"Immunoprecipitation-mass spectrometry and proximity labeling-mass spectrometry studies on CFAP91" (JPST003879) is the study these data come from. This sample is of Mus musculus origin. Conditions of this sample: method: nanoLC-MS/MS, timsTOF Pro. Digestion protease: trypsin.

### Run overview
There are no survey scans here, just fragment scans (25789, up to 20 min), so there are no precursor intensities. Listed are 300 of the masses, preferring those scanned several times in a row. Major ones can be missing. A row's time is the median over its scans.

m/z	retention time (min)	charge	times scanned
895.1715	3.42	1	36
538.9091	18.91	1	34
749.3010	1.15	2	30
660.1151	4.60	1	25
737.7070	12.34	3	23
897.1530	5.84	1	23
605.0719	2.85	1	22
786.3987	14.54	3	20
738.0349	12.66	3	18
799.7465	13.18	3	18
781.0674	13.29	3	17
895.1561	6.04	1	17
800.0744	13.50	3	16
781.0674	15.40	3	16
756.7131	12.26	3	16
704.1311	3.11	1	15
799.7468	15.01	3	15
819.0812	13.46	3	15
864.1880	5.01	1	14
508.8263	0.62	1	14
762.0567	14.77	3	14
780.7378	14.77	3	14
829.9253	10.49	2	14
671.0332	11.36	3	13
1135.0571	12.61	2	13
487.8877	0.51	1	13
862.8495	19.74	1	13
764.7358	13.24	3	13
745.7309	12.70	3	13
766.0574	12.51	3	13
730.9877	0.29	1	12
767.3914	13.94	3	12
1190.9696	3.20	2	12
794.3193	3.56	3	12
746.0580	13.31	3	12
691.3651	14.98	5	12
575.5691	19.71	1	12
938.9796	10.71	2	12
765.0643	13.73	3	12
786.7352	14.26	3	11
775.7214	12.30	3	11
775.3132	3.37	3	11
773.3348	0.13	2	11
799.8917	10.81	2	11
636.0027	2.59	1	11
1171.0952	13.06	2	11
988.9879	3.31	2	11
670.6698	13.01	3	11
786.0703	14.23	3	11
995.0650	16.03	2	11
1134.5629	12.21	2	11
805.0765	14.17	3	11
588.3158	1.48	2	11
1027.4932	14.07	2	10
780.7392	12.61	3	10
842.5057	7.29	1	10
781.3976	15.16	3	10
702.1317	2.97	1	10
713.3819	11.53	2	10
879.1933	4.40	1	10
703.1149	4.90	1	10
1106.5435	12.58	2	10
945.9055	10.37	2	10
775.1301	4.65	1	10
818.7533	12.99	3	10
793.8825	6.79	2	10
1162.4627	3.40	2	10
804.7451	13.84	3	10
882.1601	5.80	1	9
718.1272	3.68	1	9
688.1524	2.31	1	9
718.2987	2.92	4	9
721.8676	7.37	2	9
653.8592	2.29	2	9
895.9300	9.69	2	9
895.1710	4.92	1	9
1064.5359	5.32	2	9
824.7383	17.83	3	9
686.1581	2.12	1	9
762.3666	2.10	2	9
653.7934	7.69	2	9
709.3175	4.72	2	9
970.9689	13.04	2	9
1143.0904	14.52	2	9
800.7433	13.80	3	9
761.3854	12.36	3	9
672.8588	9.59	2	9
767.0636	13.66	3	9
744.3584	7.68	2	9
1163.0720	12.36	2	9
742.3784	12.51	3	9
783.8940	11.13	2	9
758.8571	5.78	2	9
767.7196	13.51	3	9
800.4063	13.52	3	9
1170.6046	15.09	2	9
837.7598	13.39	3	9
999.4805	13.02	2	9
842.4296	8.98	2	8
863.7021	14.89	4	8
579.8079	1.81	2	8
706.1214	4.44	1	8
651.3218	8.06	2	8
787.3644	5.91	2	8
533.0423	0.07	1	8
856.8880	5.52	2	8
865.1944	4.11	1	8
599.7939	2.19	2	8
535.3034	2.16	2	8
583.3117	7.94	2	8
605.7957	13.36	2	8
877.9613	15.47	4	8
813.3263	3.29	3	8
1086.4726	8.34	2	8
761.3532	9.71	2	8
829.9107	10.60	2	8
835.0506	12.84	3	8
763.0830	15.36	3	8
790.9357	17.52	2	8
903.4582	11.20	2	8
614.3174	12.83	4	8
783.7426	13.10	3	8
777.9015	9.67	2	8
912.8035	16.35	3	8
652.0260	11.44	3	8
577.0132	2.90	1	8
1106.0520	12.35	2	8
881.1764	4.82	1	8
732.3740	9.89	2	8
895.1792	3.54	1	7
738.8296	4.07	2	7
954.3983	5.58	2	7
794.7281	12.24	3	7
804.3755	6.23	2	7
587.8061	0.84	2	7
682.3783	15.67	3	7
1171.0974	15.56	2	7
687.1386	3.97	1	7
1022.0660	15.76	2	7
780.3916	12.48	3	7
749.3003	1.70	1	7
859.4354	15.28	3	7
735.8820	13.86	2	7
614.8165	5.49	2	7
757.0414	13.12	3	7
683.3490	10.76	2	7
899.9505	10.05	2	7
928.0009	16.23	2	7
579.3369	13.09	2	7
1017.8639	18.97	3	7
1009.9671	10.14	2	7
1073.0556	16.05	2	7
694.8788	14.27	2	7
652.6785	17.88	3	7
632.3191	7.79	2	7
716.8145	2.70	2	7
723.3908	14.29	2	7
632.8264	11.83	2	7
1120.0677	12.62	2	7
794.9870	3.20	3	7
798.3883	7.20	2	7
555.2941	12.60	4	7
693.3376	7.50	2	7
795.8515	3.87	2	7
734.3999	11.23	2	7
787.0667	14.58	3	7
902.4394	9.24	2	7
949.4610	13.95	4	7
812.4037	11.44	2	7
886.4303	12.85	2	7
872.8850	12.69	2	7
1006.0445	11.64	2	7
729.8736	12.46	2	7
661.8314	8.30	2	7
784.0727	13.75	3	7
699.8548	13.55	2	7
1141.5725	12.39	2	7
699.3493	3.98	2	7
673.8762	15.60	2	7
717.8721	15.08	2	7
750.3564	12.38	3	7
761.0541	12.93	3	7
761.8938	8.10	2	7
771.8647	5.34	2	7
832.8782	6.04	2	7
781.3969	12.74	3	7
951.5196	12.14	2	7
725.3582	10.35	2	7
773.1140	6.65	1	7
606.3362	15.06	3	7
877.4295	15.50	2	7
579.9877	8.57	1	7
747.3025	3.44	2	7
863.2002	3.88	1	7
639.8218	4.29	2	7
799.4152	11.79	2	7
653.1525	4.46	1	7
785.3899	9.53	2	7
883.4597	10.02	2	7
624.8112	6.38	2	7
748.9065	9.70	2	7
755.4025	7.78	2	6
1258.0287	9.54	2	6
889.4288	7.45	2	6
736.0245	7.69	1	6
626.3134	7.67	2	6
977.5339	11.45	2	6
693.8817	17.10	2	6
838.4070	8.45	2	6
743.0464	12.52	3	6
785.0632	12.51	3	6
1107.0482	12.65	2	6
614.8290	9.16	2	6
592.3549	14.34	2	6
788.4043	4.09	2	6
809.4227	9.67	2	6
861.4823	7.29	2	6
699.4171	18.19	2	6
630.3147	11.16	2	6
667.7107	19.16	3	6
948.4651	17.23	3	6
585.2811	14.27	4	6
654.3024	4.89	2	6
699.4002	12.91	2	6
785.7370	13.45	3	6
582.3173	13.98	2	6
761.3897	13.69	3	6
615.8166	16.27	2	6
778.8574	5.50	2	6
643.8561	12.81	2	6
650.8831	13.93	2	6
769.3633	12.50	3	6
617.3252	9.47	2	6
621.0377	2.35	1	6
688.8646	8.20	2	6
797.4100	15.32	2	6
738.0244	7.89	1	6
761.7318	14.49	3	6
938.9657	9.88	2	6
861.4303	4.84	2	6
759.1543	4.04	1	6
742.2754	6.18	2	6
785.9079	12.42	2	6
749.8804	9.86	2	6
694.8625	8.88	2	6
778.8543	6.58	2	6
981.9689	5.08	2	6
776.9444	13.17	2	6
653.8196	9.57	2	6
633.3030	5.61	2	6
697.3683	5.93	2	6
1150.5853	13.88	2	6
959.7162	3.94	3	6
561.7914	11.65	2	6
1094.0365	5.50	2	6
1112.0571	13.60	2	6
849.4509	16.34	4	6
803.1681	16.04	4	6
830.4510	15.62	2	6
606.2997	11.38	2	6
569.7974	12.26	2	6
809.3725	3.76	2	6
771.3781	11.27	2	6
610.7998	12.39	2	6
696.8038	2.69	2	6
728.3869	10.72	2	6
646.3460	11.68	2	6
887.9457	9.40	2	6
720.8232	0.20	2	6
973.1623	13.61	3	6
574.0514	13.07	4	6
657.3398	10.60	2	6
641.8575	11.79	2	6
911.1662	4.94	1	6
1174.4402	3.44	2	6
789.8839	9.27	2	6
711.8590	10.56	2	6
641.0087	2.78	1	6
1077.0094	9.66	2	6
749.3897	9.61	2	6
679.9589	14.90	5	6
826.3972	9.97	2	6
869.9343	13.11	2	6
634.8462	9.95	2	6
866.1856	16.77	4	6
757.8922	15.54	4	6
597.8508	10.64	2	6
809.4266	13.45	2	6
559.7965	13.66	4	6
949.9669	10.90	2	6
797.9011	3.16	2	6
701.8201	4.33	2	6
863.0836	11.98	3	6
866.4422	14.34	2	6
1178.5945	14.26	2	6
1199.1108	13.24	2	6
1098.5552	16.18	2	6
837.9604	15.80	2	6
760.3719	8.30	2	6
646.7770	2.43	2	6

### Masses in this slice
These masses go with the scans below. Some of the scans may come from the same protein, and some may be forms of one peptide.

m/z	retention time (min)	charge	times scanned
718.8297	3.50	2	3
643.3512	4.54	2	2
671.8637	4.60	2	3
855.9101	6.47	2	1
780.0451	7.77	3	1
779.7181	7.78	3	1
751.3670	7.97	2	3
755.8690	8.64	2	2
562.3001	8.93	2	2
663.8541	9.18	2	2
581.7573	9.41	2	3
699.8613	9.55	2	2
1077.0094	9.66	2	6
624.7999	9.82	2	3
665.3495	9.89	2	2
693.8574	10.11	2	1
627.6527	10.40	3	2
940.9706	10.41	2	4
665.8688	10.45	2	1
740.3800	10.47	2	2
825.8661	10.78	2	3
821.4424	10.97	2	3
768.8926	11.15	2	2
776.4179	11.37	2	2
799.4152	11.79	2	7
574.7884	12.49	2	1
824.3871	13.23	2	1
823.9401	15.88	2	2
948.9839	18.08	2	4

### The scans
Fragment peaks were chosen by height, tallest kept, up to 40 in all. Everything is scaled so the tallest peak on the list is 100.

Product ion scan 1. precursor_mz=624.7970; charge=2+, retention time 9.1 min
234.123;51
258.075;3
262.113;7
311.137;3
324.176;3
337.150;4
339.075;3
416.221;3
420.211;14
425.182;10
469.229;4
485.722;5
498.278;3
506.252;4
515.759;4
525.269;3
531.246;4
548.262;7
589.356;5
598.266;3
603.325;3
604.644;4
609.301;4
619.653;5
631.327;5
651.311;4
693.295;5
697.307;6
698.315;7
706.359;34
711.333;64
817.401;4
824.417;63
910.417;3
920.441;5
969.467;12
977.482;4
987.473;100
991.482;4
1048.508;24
Best candidate: [Carbamidomethyl]-GFYIYQEGSK, 65%
Annotated peaks: 420.211 (y4), 548.262 (y5), 711.333 (y6), 824.417 (y7), 987.473 (y8), 262.113 (b2), 425.182 (b3), 531.246 (y5-NH3), 969.467 (y8-H2O), 485.722 (y8-NH3^2+), 234.123 (a2), 311.137 (internal FY)

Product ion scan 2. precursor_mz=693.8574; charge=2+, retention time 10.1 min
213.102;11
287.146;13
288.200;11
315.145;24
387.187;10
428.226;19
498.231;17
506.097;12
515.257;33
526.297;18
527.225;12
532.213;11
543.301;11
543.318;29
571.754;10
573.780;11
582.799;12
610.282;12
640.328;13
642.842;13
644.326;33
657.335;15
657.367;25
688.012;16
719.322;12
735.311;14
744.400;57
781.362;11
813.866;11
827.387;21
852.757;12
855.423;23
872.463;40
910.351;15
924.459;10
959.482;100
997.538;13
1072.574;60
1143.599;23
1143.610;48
Best candidate: [Carbamidomethyl]-WALSQSNPSALR, 85%
Annotated peaks: 288.200 (y2), 543.318 (y5), 657.367 (y6), 744.400 (y7), 872.463 (y8), 959.482 (y9), 1072.574 (y10), 1143.610 (y11), 315.145 (b2), 428.226 (b3), 515.257 (b4), 526.297 (y5-NH3), 855.423 (y8-NH3), 287.146 (a2)

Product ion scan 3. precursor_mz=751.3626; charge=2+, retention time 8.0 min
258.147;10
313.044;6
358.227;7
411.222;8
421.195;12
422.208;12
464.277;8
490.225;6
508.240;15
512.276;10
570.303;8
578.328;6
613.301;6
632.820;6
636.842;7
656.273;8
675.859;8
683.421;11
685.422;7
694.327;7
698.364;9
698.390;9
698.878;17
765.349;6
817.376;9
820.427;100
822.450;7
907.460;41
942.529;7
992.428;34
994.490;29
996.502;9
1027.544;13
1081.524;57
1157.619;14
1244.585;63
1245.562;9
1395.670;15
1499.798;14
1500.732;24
Best candidate: [Carbamidomethyl]-SLYSSSPGGAYVTR, 35%
Annotated peaks: 820.427 (y8), 907.460 (y9), 994.490 (y10), 1081.524 (y11), 1244.585 (y12), 258.147 (b2), 508.240 (b4), 490.225 (b4-H2O)

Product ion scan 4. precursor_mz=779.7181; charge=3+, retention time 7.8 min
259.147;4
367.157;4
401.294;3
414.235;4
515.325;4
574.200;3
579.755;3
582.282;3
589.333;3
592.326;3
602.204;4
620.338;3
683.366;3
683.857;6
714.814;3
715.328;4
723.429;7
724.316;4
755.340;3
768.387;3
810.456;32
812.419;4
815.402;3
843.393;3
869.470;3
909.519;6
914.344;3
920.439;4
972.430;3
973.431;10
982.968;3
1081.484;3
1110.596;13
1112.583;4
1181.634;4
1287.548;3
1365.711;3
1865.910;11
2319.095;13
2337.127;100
Best candidate: LKDDQDGAEPSANSVSAHNLLR, 99%
Annotated peaks: 401.294 (y3), 515.325 (y4), 723.429 (y6), 810.456 (y7), 909.519 (y8), 1110.596 (y10), 1181.634 (y11), 1365.711 (y13), 683.366 (y13^2+), 1865.910 (y18), 715.328 (b6), 843.393 (b8), 972.430 (b9), 714.814 (b14^2+), 582.282 (b5-H2O), 755.340 (b15-H2O^2+), 2337.127 (parent)

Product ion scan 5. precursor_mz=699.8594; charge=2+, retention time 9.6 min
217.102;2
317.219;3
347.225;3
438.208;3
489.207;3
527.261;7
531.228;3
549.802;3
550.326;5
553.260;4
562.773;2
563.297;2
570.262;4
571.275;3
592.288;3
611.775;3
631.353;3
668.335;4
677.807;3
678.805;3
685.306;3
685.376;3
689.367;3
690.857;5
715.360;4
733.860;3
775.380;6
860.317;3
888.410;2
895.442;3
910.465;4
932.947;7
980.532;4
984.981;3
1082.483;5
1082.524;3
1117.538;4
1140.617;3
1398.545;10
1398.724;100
Best candidate: [Carbamidomethyl]-EDLRLPEGDLGK, 30%
Annotated peaks: 317.219 (y3), 715.360 (y7), 571.275 (b4), 910.465 (b7), 1082.524 (b9), 690.857 (parent-H2O^2+), 1398.724 (parent)

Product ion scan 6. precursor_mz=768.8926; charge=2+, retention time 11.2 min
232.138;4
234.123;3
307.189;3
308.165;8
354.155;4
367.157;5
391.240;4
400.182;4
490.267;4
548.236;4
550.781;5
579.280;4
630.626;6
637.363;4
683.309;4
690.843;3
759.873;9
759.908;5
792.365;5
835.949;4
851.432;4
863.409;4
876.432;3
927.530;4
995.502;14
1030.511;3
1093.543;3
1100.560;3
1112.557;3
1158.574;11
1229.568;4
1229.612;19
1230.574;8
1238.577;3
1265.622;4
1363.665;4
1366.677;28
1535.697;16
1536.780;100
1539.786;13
Best candidate: [Carbamidomethyl]-IHAYSQLLESYR, 35%
Annotated peaks: 995.502 (y8), 1158.574 (y9), 1229.612 (y10), 1366.677 (y11), 1112.557 (b9), 1536.780 (parent)

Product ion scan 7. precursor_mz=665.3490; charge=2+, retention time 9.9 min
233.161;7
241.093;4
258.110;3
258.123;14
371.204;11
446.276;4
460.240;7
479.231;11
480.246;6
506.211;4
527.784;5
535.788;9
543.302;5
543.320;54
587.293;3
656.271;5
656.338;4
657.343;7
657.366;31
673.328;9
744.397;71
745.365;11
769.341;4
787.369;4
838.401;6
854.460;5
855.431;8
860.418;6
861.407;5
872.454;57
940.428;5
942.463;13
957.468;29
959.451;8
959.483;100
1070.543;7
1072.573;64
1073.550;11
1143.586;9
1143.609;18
Against scan 2, this peptide measures about 57.02 Da lighter. Recurring here: scan 2's y5, y6, y7, y8, y9, y10 and y11. Shifted by that mass: scan 2's b2 to 258.123, b3 to 371.204.
Best candidate: WALSQSNPSALR, 99%
Annotated peaks: 446.276 (y4), 543.320 (y5), 657.366 (y6), 744.397 (y7), 872.454 (y8), 959.483 (y9), 480.246 (y9^2+), 1072.573 (y10), 1143.609 (y11), 258.123 (b2), 371.204 (b3), 673.328 (b6), 787.369 (b7), 855.431 (y8-NH3), 942.463 (y9-NH3), 527.784 (y10-H2O^2+), 656.338 (parent-H2O^2+)

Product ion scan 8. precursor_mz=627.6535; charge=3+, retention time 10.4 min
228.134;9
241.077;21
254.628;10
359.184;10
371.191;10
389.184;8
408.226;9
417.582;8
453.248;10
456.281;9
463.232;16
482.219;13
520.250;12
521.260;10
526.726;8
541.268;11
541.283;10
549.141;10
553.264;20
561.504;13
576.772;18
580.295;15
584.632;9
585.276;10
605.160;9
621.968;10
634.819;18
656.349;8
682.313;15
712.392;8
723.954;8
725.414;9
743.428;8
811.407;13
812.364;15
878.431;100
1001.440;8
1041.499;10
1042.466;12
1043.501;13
Best candidate: ELQELVQYPVEH[Carbamidomethyl]PDK, 65% or ELQELVQYPVEHPD[Carbamidomethyl]K, 5%
Positional isomers that this scan does not fully resolve.
Annotated peaks under the best match: 553.264 (y4), 682.313 (y5), 878.431 (y7), 1041.499 (y8), 521.260 (y8^2+), 585.276 (y9^2+), 634.819 (y10^2+), 584.632 (y14^3+), 371.191 (b3), 712.392 (b6), 576.772 (y9-NH3^2+), 811.407 (y13-NH3^2+), 482.219 (b4-H2O), 621.968 (parent-NH3^3+), 228.134 (internal VQ), 520.250 (internal PVEH[Carbamidomethyl])

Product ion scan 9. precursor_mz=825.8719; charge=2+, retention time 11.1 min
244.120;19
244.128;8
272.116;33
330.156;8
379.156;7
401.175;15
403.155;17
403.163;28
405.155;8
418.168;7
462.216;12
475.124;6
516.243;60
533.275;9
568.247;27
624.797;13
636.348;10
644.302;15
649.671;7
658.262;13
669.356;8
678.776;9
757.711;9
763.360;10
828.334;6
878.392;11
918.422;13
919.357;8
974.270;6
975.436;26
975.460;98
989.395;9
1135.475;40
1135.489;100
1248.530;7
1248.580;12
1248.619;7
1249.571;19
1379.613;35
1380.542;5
Best candidate: [Carbamidomethyl]-DVMIC[Carbamidomethyl]PDTSLEDAK, 35%
Annotated peaks: 462.216 (y4), 975.460 (y9), 1135.489 (y10), 568.247 (y10^2+), 1248.580 (y11), 624.797 (y11^2+), 1379.613 (y12), 403.163 (b3), 516.243 (b4), 989.395 (b8), 658.262 (b5-H2O), 244.128 (a2)

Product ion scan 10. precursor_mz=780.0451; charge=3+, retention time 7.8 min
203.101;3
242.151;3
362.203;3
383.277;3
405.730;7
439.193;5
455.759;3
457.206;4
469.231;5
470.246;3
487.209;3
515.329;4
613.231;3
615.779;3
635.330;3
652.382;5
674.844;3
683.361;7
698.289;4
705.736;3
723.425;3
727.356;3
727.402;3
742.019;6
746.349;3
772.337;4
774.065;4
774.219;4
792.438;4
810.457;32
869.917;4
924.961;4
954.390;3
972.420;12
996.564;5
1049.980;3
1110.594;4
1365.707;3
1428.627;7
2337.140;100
Best candidate: LKDDQDGAEPSANSVSAHNLLR isolated at M+1, 70%
Annotated peaks: 515.329 (y4), 652.382 (y5), 723.425 (y6), 810.457 (y7), 405.730 (y7^2+), 996.564 (y9), 1110.594 (y10), 1365.707 (y13), 683.361 (y13^2+), 742.019 (y21^3+), 772.337 (b7), 972.420 (b9), 1428.627 (b14), 792.438 (y7-H2O), 674.844 (y13-NH3^2+), 924.961 (y18-NH3^2+), 698.289 (b6-NH3), 2337.140 (parent), 487.209 (internal KDDQ)

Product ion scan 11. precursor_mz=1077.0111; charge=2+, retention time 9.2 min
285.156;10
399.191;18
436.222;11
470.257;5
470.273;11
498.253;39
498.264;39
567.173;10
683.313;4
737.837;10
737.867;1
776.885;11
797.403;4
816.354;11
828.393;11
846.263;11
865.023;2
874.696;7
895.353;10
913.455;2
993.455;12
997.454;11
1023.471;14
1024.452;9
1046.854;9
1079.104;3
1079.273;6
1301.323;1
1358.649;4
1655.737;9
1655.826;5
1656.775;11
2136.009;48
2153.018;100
Best candidate: [Carbamidomethyl]-INNVPAEGENEVNNELANR, 35%
Annotated peaks: 1358.649 (y12), 1655.737 (y15), 828.393 (y15^2+), 285.156 (b2), 399.191 (b3), 498.264 (b4), 470.273 (a4), 2153.018 (parent)

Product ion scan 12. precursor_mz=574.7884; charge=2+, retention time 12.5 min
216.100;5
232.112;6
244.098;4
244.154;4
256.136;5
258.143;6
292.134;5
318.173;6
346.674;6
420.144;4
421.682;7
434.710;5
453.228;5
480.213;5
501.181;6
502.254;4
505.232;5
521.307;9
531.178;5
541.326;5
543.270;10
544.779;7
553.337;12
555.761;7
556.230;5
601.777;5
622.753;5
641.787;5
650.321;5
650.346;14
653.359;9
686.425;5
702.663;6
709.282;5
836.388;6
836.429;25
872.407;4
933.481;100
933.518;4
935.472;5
Best candidate: [Carbamidomethyl]-GTPWEGGLFK, 40%
Annotated peaks: 521.307 (y5), 650.346 (y6), 836.429 (y7), 933.481 (y8), 216.100 (b2)

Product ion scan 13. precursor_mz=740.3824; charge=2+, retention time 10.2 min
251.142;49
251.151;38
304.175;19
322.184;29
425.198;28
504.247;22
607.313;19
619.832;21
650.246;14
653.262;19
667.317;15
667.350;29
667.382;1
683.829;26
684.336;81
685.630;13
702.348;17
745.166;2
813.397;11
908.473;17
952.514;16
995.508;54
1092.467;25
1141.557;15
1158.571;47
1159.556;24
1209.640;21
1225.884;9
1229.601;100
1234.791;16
Best candidate: IHAYSQLLESYR, 99%
Annotated peaks: 908.473 (y7), 995.508 (y8), 1158.571 (y9), 1229.601 (y10), 683.829 (y11^2+), 251.151 (b2), 322.184 (b3), 1141.557 (y9-NH3), 304.175 (b3-H2O)

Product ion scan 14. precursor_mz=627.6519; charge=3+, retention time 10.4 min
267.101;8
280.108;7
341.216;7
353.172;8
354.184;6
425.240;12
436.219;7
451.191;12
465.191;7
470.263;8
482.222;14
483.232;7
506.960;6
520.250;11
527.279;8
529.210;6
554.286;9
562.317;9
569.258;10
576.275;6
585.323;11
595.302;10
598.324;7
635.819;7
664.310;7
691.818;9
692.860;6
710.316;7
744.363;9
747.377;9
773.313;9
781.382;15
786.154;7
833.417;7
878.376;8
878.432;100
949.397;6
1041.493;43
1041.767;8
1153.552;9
Best candidate: ELQELVQYPVEH[Carbamidomethyl]PDK, 20% or ELQELVQYPVEHPD[Carbamidomethyl]K, 10% or ELQELVQYPVE[Carbamidomethyl]HPDK, 10%
Positional isomers that this scan does not fully resolve.
Annotated peaks under the best match: 781.382 (y6), 878.432 (y7), 1041.493 (y8), 664.310 (y5-H2O), 576.275 (y9-H2O^2+), 747.377 (y12-NH3^2+), 482.222 (b4-H2O), 595.302 (b5-H2O), 341.216 (internal LVQ), 470.263 (internal QELV), 520.250 (internal PVEH[Carbamidomethyl])

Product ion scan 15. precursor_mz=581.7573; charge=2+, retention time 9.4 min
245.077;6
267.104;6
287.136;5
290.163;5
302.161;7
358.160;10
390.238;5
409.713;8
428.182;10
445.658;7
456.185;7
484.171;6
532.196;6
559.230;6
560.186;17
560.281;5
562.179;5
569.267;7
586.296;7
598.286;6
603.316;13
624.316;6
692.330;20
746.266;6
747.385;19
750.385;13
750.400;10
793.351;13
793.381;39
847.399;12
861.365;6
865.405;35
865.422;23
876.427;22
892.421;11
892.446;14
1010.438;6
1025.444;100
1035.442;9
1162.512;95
Best candidate: HC[Carbamidomethyl]DFWLER, 99%
Annotated peaks: 603.316 (y4), 302.161 (y4^2+), 750.400 (y5), 865.422 (y6), 1025.444 (y7), 560.186 (b4), 746.266 (b5), 287.136 (y2-NH3), 586.296 (y4-NH3), 847.399 (y6-H2O), 532.196 (a4)

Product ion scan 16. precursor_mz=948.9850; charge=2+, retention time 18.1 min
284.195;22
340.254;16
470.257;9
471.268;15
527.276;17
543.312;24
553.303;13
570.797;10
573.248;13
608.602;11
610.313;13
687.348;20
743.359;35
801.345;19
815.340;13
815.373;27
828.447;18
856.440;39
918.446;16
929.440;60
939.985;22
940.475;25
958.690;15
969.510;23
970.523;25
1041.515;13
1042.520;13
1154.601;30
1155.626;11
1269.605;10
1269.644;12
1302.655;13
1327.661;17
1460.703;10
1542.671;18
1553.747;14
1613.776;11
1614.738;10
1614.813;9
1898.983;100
Best candidate: [Carbamidomethyl]-LLADTGDLILENFYDK, 40%
Annotated peaks: 815.373 (y6), 1041.515 (y8), 1154.601 (y9), 1269.644 (y10), 1613.776 (y14), 284.195 (b2), 470.257 (b4), 743.359 (b7), 856.440 (b8), 969.510 (b9), 553.303 (b5-H2O), 610.313 (b6-H2O), 828.447 (a8), 939.985 (parent-H2O^2+), 940.475 (parent-NH3^2+), 1042.520 (y8 isotope)

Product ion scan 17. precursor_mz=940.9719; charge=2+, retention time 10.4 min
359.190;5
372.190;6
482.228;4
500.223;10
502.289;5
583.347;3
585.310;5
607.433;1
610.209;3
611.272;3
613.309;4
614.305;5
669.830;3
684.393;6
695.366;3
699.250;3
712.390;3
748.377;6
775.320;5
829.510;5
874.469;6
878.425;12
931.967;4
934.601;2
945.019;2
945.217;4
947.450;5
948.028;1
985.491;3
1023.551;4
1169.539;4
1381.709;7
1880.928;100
Best candidate: ELQELVQYPVEH[Carbamidomethyl]PDK, 25% or ELQELVQYPVE[Carbamidomethyl]HPDK, 10%
Positional isomers that this scan does not fully resolve.
Annotated peaks under the best match: 359.190 (y3), 878.425 (y7), 1169.539 (y9), 1381.709 (y11), 500.223 (b4), 613.309 (b5), 712.390 (b6), 482.228 (b4-H2O), 695.366 (b6-NH3), 985.491 (b8-H2O), 931.967 (parent-H2O^2+), 1880.928 (parent)

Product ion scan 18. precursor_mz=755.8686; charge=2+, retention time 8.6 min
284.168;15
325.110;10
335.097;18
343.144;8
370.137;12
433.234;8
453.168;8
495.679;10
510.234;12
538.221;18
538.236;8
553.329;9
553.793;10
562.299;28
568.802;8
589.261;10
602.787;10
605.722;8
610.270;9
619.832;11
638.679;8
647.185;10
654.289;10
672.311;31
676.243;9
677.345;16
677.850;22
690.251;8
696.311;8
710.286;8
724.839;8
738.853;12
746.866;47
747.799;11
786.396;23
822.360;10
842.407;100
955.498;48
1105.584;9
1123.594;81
Best candidate: [Carbamidomethyl]-ESNPALGIDC[Carbamidomethyl]LHK, 30%
Annotated peaks: 284.168 (y2), 672.311 (y5), 842.407 (y7), 955.498 (y8), 1123.594 (y10), 562.299 (y10^2+), 1105.584 (y10-H2O), 553.793 (y10-NH3^2+), 370.137 (b3-H2O), 538.221 (b5-H2O), 746.866 (parent-H2O^2+)

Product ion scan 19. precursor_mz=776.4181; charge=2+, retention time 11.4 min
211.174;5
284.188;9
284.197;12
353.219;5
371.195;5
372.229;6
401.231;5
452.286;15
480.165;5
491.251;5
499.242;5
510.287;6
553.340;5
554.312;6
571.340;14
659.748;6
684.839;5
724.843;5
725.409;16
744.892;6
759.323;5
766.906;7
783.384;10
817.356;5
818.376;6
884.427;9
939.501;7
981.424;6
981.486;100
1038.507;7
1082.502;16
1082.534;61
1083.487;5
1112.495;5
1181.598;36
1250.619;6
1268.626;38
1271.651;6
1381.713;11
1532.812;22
Best candidate: [Carbamidomethyl]-LLSVTPTSEGYSIK, 75%
Annotated peaks: 510.287 (y4), 783.384 (y7), 884.427 (y8), 981.486 (y9), 491.251 (y9^2+), 1082.534 (y10), 1181.598 (y11), 1268.626 (y12), 1381.713 (y13), 284.197 (b2), 571.340 (b5), 1250.619 (y12-H2O), 353.219 (b3-H2O), 452.286 (b4-H2O), 553.340 (b5-H2O)

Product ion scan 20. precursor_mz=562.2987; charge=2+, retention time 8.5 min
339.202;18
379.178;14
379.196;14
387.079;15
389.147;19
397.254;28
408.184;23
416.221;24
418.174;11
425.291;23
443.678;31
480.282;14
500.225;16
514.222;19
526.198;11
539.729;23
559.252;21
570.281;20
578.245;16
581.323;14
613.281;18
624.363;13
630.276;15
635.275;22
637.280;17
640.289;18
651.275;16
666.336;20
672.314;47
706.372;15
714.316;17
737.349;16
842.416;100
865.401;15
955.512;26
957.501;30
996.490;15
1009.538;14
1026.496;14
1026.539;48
Best candidate: PALGIDC[Carbamidomethyl]LHK, 99%
Annotated peaks: 397.254 (y3), 672.314 (y5), 842.416 (y7), 1026.539 (y9), 339.202 (b4), 389.147 (internal IDC[Carbamidomethyl])

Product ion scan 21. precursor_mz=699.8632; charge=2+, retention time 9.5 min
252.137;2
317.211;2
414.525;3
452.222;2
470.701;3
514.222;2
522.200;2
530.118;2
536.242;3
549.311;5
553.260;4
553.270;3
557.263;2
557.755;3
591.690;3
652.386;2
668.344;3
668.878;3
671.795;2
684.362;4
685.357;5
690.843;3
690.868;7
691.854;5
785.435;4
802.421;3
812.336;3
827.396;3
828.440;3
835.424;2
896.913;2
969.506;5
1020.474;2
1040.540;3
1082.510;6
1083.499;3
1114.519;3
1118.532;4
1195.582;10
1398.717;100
Best candidate: [Carbamidomethyl]-EDLRLPEGDLGK, 30%
Annotated peaks: 317.211 (y3), 828.440 (y8), 549.311 (y10^2+), 684.362 (b5), 1082.510 (b9), 1195.582 (b10), 553.270 (b4-H2O), 690.843 (parent-H2O^2+), 1398.717 (parent)

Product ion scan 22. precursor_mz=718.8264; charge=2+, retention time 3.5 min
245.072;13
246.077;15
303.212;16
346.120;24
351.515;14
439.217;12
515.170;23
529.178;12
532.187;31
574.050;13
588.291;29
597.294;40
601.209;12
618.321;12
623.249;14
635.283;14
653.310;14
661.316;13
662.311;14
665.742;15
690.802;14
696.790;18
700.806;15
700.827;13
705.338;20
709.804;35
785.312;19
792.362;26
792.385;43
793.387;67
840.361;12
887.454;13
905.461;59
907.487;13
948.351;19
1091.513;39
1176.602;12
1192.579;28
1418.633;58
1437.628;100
Best candidate: DETGELSSADEKR, 99%
Annotated peaks: 303.212 (y2), 618.321 (y5), 792.385 (y7), 905.461 (y8), 1091.513 (y10), 1192.579 (y11), 661.316 (y12^2+), 245.072 (b2), 346.120 (b3), 532.187 (b5), 887.454 (y8-H2O), 588.291 (y11-NH3^2+), 623.249 (b12-NH3^2+)

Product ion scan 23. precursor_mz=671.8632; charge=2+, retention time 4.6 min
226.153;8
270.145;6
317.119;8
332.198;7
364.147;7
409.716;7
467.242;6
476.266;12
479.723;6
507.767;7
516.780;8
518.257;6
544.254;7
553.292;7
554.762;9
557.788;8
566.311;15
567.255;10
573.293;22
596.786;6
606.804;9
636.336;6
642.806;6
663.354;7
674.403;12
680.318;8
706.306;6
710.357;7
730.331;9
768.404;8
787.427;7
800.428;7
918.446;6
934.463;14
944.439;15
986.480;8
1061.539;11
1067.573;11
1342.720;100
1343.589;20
Best candidate: KPGEAE[Carbamidomethyl]VVTVEK, 15% or KPGE[Carbamidomethyl]AEVVTVEK, 15% or [Carbamidomethyl]-KPGEAEVVTVEK, 10%
Positional isomers that this scan does not fully resolve.
Annotated peaks under the best match: 476.266 (y4), 674.403 (y6), 226.153 (b2), 1067.573 (b10), 663.354 (parent-NH3^2+), 1342.720 (parent)

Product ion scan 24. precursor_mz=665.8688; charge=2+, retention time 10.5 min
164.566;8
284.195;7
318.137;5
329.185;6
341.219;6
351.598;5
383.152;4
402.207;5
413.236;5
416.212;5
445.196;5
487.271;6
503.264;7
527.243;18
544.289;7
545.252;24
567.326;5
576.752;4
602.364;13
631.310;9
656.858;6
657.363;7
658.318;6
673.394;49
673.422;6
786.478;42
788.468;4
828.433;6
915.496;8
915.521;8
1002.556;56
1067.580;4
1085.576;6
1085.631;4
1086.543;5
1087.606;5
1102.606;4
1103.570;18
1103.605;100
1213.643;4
Best candidate: [Carbamidomethyl]-AVTSEIAVLQSR, 75%
Annotated peaks: 602.364 (y5), 673.394 (y6), 786.478 (y7), 915.521 (y8), 1002.556 (y9), 1103.605 (y10), 329.185 (b3), 416.212 (b4), 545.252 (b5), 828.433 (b8), 1085.576 (y10-H2O), 527.243 (b5-H2O), 656.858 (parent-H2O^2+), 657.363 (parent-NH3^2+), 284.195 (internal IAV), 341.219 (internal VLQ), 413.236 (internal EIAV)

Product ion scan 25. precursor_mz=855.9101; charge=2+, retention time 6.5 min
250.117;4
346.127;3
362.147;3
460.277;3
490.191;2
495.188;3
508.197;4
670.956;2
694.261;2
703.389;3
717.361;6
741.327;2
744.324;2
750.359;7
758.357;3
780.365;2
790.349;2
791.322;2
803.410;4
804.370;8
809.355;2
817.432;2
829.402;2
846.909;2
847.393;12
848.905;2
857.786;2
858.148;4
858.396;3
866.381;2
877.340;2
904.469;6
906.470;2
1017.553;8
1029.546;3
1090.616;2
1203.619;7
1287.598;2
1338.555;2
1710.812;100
Best candidate: NYTEDAISNDKEAIK, 99%
Annotated peaks: 460.277 (y4), 703.389 (y6), 817.432 (y7), 904.469 (y8), 1017.553 (y9), 1203.619 (y11), 717.361 (y13^2+), 508.197 (b4), 694.261 (b6), 490.191 (b4-H2O), 877.340 (b8-NH3), 250.117 (a2), 846.909 (parent-H2O^2+), 847.393 (parent-NH3^2+), 1710.812 (parent)

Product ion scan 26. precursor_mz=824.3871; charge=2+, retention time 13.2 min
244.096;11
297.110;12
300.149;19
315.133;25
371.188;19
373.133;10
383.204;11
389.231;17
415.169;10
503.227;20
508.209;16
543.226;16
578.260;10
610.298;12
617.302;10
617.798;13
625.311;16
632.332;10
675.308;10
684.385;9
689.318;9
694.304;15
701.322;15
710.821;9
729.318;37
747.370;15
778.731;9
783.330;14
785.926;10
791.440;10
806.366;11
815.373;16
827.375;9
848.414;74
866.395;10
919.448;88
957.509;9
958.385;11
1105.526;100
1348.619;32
Best candidate: EVADQWATDGWELK, 99%
Annotated peaks: 632.332 (y5), 747.370 (y6), 848.414 (y7), 919.448 (y8), 1105.526 (y9), 617.302 (y10^2+), 1348.619 (y11), 729.318 (b6), 701.322 (y12-H2O^2+), 783.330 (b7-NH3), 815.373 (parent-H2O^2+), 617.798 (y10^2+ isotope)

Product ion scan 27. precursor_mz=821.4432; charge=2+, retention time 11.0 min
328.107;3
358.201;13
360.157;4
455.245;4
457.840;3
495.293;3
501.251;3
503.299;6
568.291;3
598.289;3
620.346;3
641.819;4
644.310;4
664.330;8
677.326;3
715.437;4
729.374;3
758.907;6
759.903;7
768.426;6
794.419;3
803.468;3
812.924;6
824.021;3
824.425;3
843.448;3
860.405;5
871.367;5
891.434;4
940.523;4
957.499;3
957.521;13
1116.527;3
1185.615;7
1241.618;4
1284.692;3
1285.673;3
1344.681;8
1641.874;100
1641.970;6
Best candidate: ALLQC[Carbamidomethyl]VHSIYVPNK, 90%
Annotated peaks: 620.346 (y5), 957.521 (y8), 1344.681 (y11), 729.374 (y12^2+), 455.245 (b8^2+), 1185.615 (b10), 1284.692 (b11), 664.330 (y11-NH3^2+), 568.291 (b5-H2O), 812.924 (parent-NH3^2+), 501.251 (internal LQC[Carbamidomethyl]V)

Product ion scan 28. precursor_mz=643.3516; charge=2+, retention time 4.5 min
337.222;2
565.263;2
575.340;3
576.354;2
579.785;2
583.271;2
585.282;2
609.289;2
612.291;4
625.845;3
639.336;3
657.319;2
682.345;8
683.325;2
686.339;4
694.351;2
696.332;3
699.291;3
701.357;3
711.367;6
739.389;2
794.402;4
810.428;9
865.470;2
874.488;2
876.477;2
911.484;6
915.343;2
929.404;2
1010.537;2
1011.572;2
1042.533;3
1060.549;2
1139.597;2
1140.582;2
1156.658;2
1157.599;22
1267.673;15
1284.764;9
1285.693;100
Best candidate: KPGEAEVVTVEK, 99%
Annotated peaks: 575.340 (y5), 874.488 (y8), 1060.549 (y10), 1157.599 (y11), 612.291 (b6), 711.367 (b7), 810.428 (b8), 911.484 (b9), 1010.537 (b10), 1139.597 (b11), 1042.533 (y10-H2O), 1140.582 (y11-NH3), 694.351 (b7-NH3), 1285.693 (parent), 583.271 (internal PGEAEV)

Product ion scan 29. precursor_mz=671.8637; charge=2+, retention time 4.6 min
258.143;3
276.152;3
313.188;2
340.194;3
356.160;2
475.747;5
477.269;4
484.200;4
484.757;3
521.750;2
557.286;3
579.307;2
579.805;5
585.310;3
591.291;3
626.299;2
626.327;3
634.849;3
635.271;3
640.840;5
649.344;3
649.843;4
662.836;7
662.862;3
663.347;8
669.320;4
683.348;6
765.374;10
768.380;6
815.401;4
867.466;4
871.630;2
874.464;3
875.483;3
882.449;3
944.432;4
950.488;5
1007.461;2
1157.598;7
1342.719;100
Relative to scan 28, the neutral mass is about 57.02 Da heavier. Recurring here: that scan's y11. Shifted by that mass: scan 28's b6 to 669.320, b7 to 768.380, b8 to 867.466.
Best candidate: [Carbamidomethyl]-KPGEAEVVTVEK, 70% or K[Carbamidomethyl]PGEAEVVTVEK, 20%
Positional isomers that this scan does not fully resolve.
Annotated peaks under the best match: 276.152 (y2), 1157.598 (y11), 579.307 (y11^2+), 340.194 (b3), 669.320 (b6), 768.380 (b7), 867.466 (b8), 484.757 (b9^2+), 258.143 (y2-H2O), 950.488 (b9-H2O), 475.747 (b9-H2O^2+), 662.862 (parent-H2O^2+), 663.347 (parent-NH3^2+), 1342.719 (parent), 484.200 (internal PGEAE)

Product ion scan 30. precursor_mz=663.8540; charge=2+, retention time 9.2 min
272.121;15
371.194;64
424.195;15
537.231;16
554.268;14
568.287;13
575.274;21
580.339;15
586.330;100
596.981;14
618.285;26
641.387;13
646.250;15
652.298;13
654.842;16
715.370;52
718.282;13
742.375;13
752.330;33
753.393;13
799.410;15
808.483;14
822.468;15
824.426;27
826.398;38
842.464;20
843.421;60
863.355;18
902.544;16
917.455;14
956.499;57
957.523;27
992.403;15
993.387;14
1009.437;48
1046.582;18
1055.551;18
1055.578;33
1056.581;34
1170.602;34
Best candidate: [Carbamidomethyl]-VDVIQEPGLSGR, 85%
Annotated peaks: 586.330 (y6), 715.370 (y7), 843.421 (y8), 956.499 (y9), 1055.578 (y10), 1170.602 (y11), 272.121 (b2), 371.194 (b3), 826.398 (y8-NH3), 654.842 (parent-H2O^2+), 1056.581 (y10 isotope)

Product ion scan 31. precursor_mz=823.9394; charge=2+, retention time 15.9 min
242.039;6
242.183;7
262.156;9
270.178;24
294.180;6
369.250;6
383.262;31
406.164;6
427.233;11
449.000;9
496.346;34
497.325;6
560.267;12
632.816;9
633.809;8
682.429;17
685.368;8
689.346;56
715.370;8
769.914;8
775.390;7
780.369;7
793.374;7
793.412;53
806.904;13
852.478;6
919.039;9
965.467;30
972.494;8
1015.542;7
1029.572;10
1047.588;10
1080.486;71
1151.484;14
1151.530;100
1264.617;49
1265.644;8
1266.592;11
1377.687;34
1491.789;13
Best candidate: [Carbamidomethyl]-VLILADGDPSSFLSR, 70%
Annotated peaks: 262.156 (y2), 793.412 (y7), 965.467 (y9), 1080.486 (y10), 1151.530 (y11), 1264.617 (y12), 632.816 (y12^2+), 1377.687 (y13), 689.346 (y13^2+), 270.178 (b2), 383.262 (b3), 496.346 (b4), 775.390 (y7-H2O), 242.183 (a2)

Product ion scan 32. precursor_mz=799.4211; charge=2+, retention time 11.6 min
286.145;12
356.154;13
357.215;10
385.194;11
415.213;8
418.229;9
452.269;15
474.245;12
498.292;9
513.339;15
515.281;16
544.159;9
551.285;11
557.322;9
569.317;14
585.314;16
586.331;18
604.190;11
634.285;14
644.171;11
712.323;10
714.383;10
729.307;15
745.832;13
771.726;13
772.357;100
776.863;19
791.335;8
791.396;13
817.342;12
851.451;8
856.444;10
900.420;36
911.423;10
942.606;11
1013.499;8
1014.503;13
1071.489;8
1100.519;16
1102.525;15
Best candidate: LGDVISIQPC[Carbamidomethyl]PD[Carbamidomethyl]VK, 70%
Annotated peaks: 418.229 (y3), 515.281 (y4), 772.357 (y6), 900.420 (y7), 1013.499 (y8), 1100.519 (y9), 286.145 (b3), 498.292 (b5), 585.314 (b6), 557.322 (a6), 415.213 (internal DVIS)

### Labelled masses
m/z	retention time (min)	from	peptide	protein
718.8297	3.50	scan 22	DETGELSSADEKR	Upf1
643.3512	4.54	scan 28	KPGEAEVVTVEK	Clgn
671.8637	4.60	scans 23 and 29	[Carbamidomethyl]-KPGEAEVVTVEK (site uncertain)	Clgn
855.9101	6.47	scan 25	NYTEDAISNDKEAIK	Psma8
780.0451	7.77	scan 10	LKDDQDGAEPSANSVSAHNLLR isolated at M+1 (uncertain)	Spata20, if the peptide is right
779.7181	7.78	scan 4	LKDDQDGAEPSANSVSAHNLLR	Spata20
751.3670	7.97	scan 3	[Carbamidomethyl]-SLYSSSPGGAYVTR (only a guess)	Vim, if the peptide is right
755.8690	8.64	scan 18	[Carbamidomethyl]-ESNPALGIDC[Carbamidomethyl]LHK (only a guess)	Cct5, if the peptide is right
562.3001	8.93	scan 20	PALGIDC[Carbamidomethyl]LHK	Cct5
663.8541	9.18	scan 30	[Carbamidomethyl]-VDVIQEPGLSGR	Tmx4
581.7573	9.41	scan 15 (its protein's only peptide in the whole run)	HC[Carbamidomethyl]DFWLER	Prnd (rests on one peptide)
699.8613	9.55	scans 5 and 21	[Carbamidomethyl]-EDLRLPEGDLGK (only a guess)	Eif5a, if the peptide is right
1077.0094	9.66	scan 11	[Carbamidomethyl]-INNVPAEGENEVNNELANR (only a guess)	Cyrib, if the peptide is right
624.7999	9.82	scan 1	[Carbamidomethyl]-GFYIYQEGSK (uncertain)	Hadha, if the peptide is right
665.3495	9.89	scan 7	WALSQSNPSALR	Vcp
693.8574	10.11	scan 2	[Carbamidomethyl]-WALSQSNPSALR	Vcp
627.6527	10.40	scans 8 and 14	ELQELVQYPVEH[Carbamidomethyl]PDK (uncertain)	Vcp, if the peptide is right
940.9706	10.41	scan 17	ELQELVQYPVEH[Carbamidomethyl]PDK (only a guess)	Vcp, if the peptide is right
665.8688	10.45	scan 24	[Carbamidomethyl]-AVTSEIAVLQSR (uncertain)	Rpn1, if the peptide is right
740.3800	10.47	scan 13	IHAYSQLLESYR	Psmd6
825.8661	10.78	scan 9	[Carbamidomethyl]-DVMIC[Carbamidomethyl]PDTSLEDAK (only a guess)	Park7, if the peptide is right
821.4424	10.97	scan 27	ALLQC[Carbamidomethyl]VHSIYVPNK	Spata20
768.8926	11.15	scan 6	[Carbamidomethyl]-IHAYSQLLESYR (only a guess)	Psmd6, if the peptide is right
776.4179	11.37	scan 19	[Carbamidomethyl]-LLSVTPTSEGYSIK (uncertain)	Adissp, if the peptide is right
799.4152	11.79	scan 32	LGDVISIQPC[Carbamidomethyl]PD[Carbamidomethyl]VK (uncertain)	Vcp, if the peptide is right
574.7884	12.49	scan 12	[Carbamidomethyl]-GTPWEGGLFK (only a guess)	Ube2i, if the peptide is right
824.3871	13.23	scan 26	EVADQWATDGWELK	Clgn
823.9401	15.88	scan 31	[Carbamidomethyl]-VLILADGDPSSFLSR (uncertain)	Spata20, if the peptide is right
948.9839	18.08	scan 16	[Carbamidomethyl]-LLADTGDLILENFYDK (only a guess)	Clgn, if the peptide is right

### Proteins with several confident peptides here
- Scans 4 and 27: 2 peptides of Spermatogenesis-associated protein 20 (Spata20, Q80YT5). These scans cover residues 638-659 and 721-734 of its 790 residues. Scans 10 and 31 may belong here too.
- Scans 26, 28 and 29: 2 peptides of Calmegin (Clgn, P52194). These scans cover residues 434-447 and 540-551 of its 611 residues. Scans 16 and 23 may belong here too.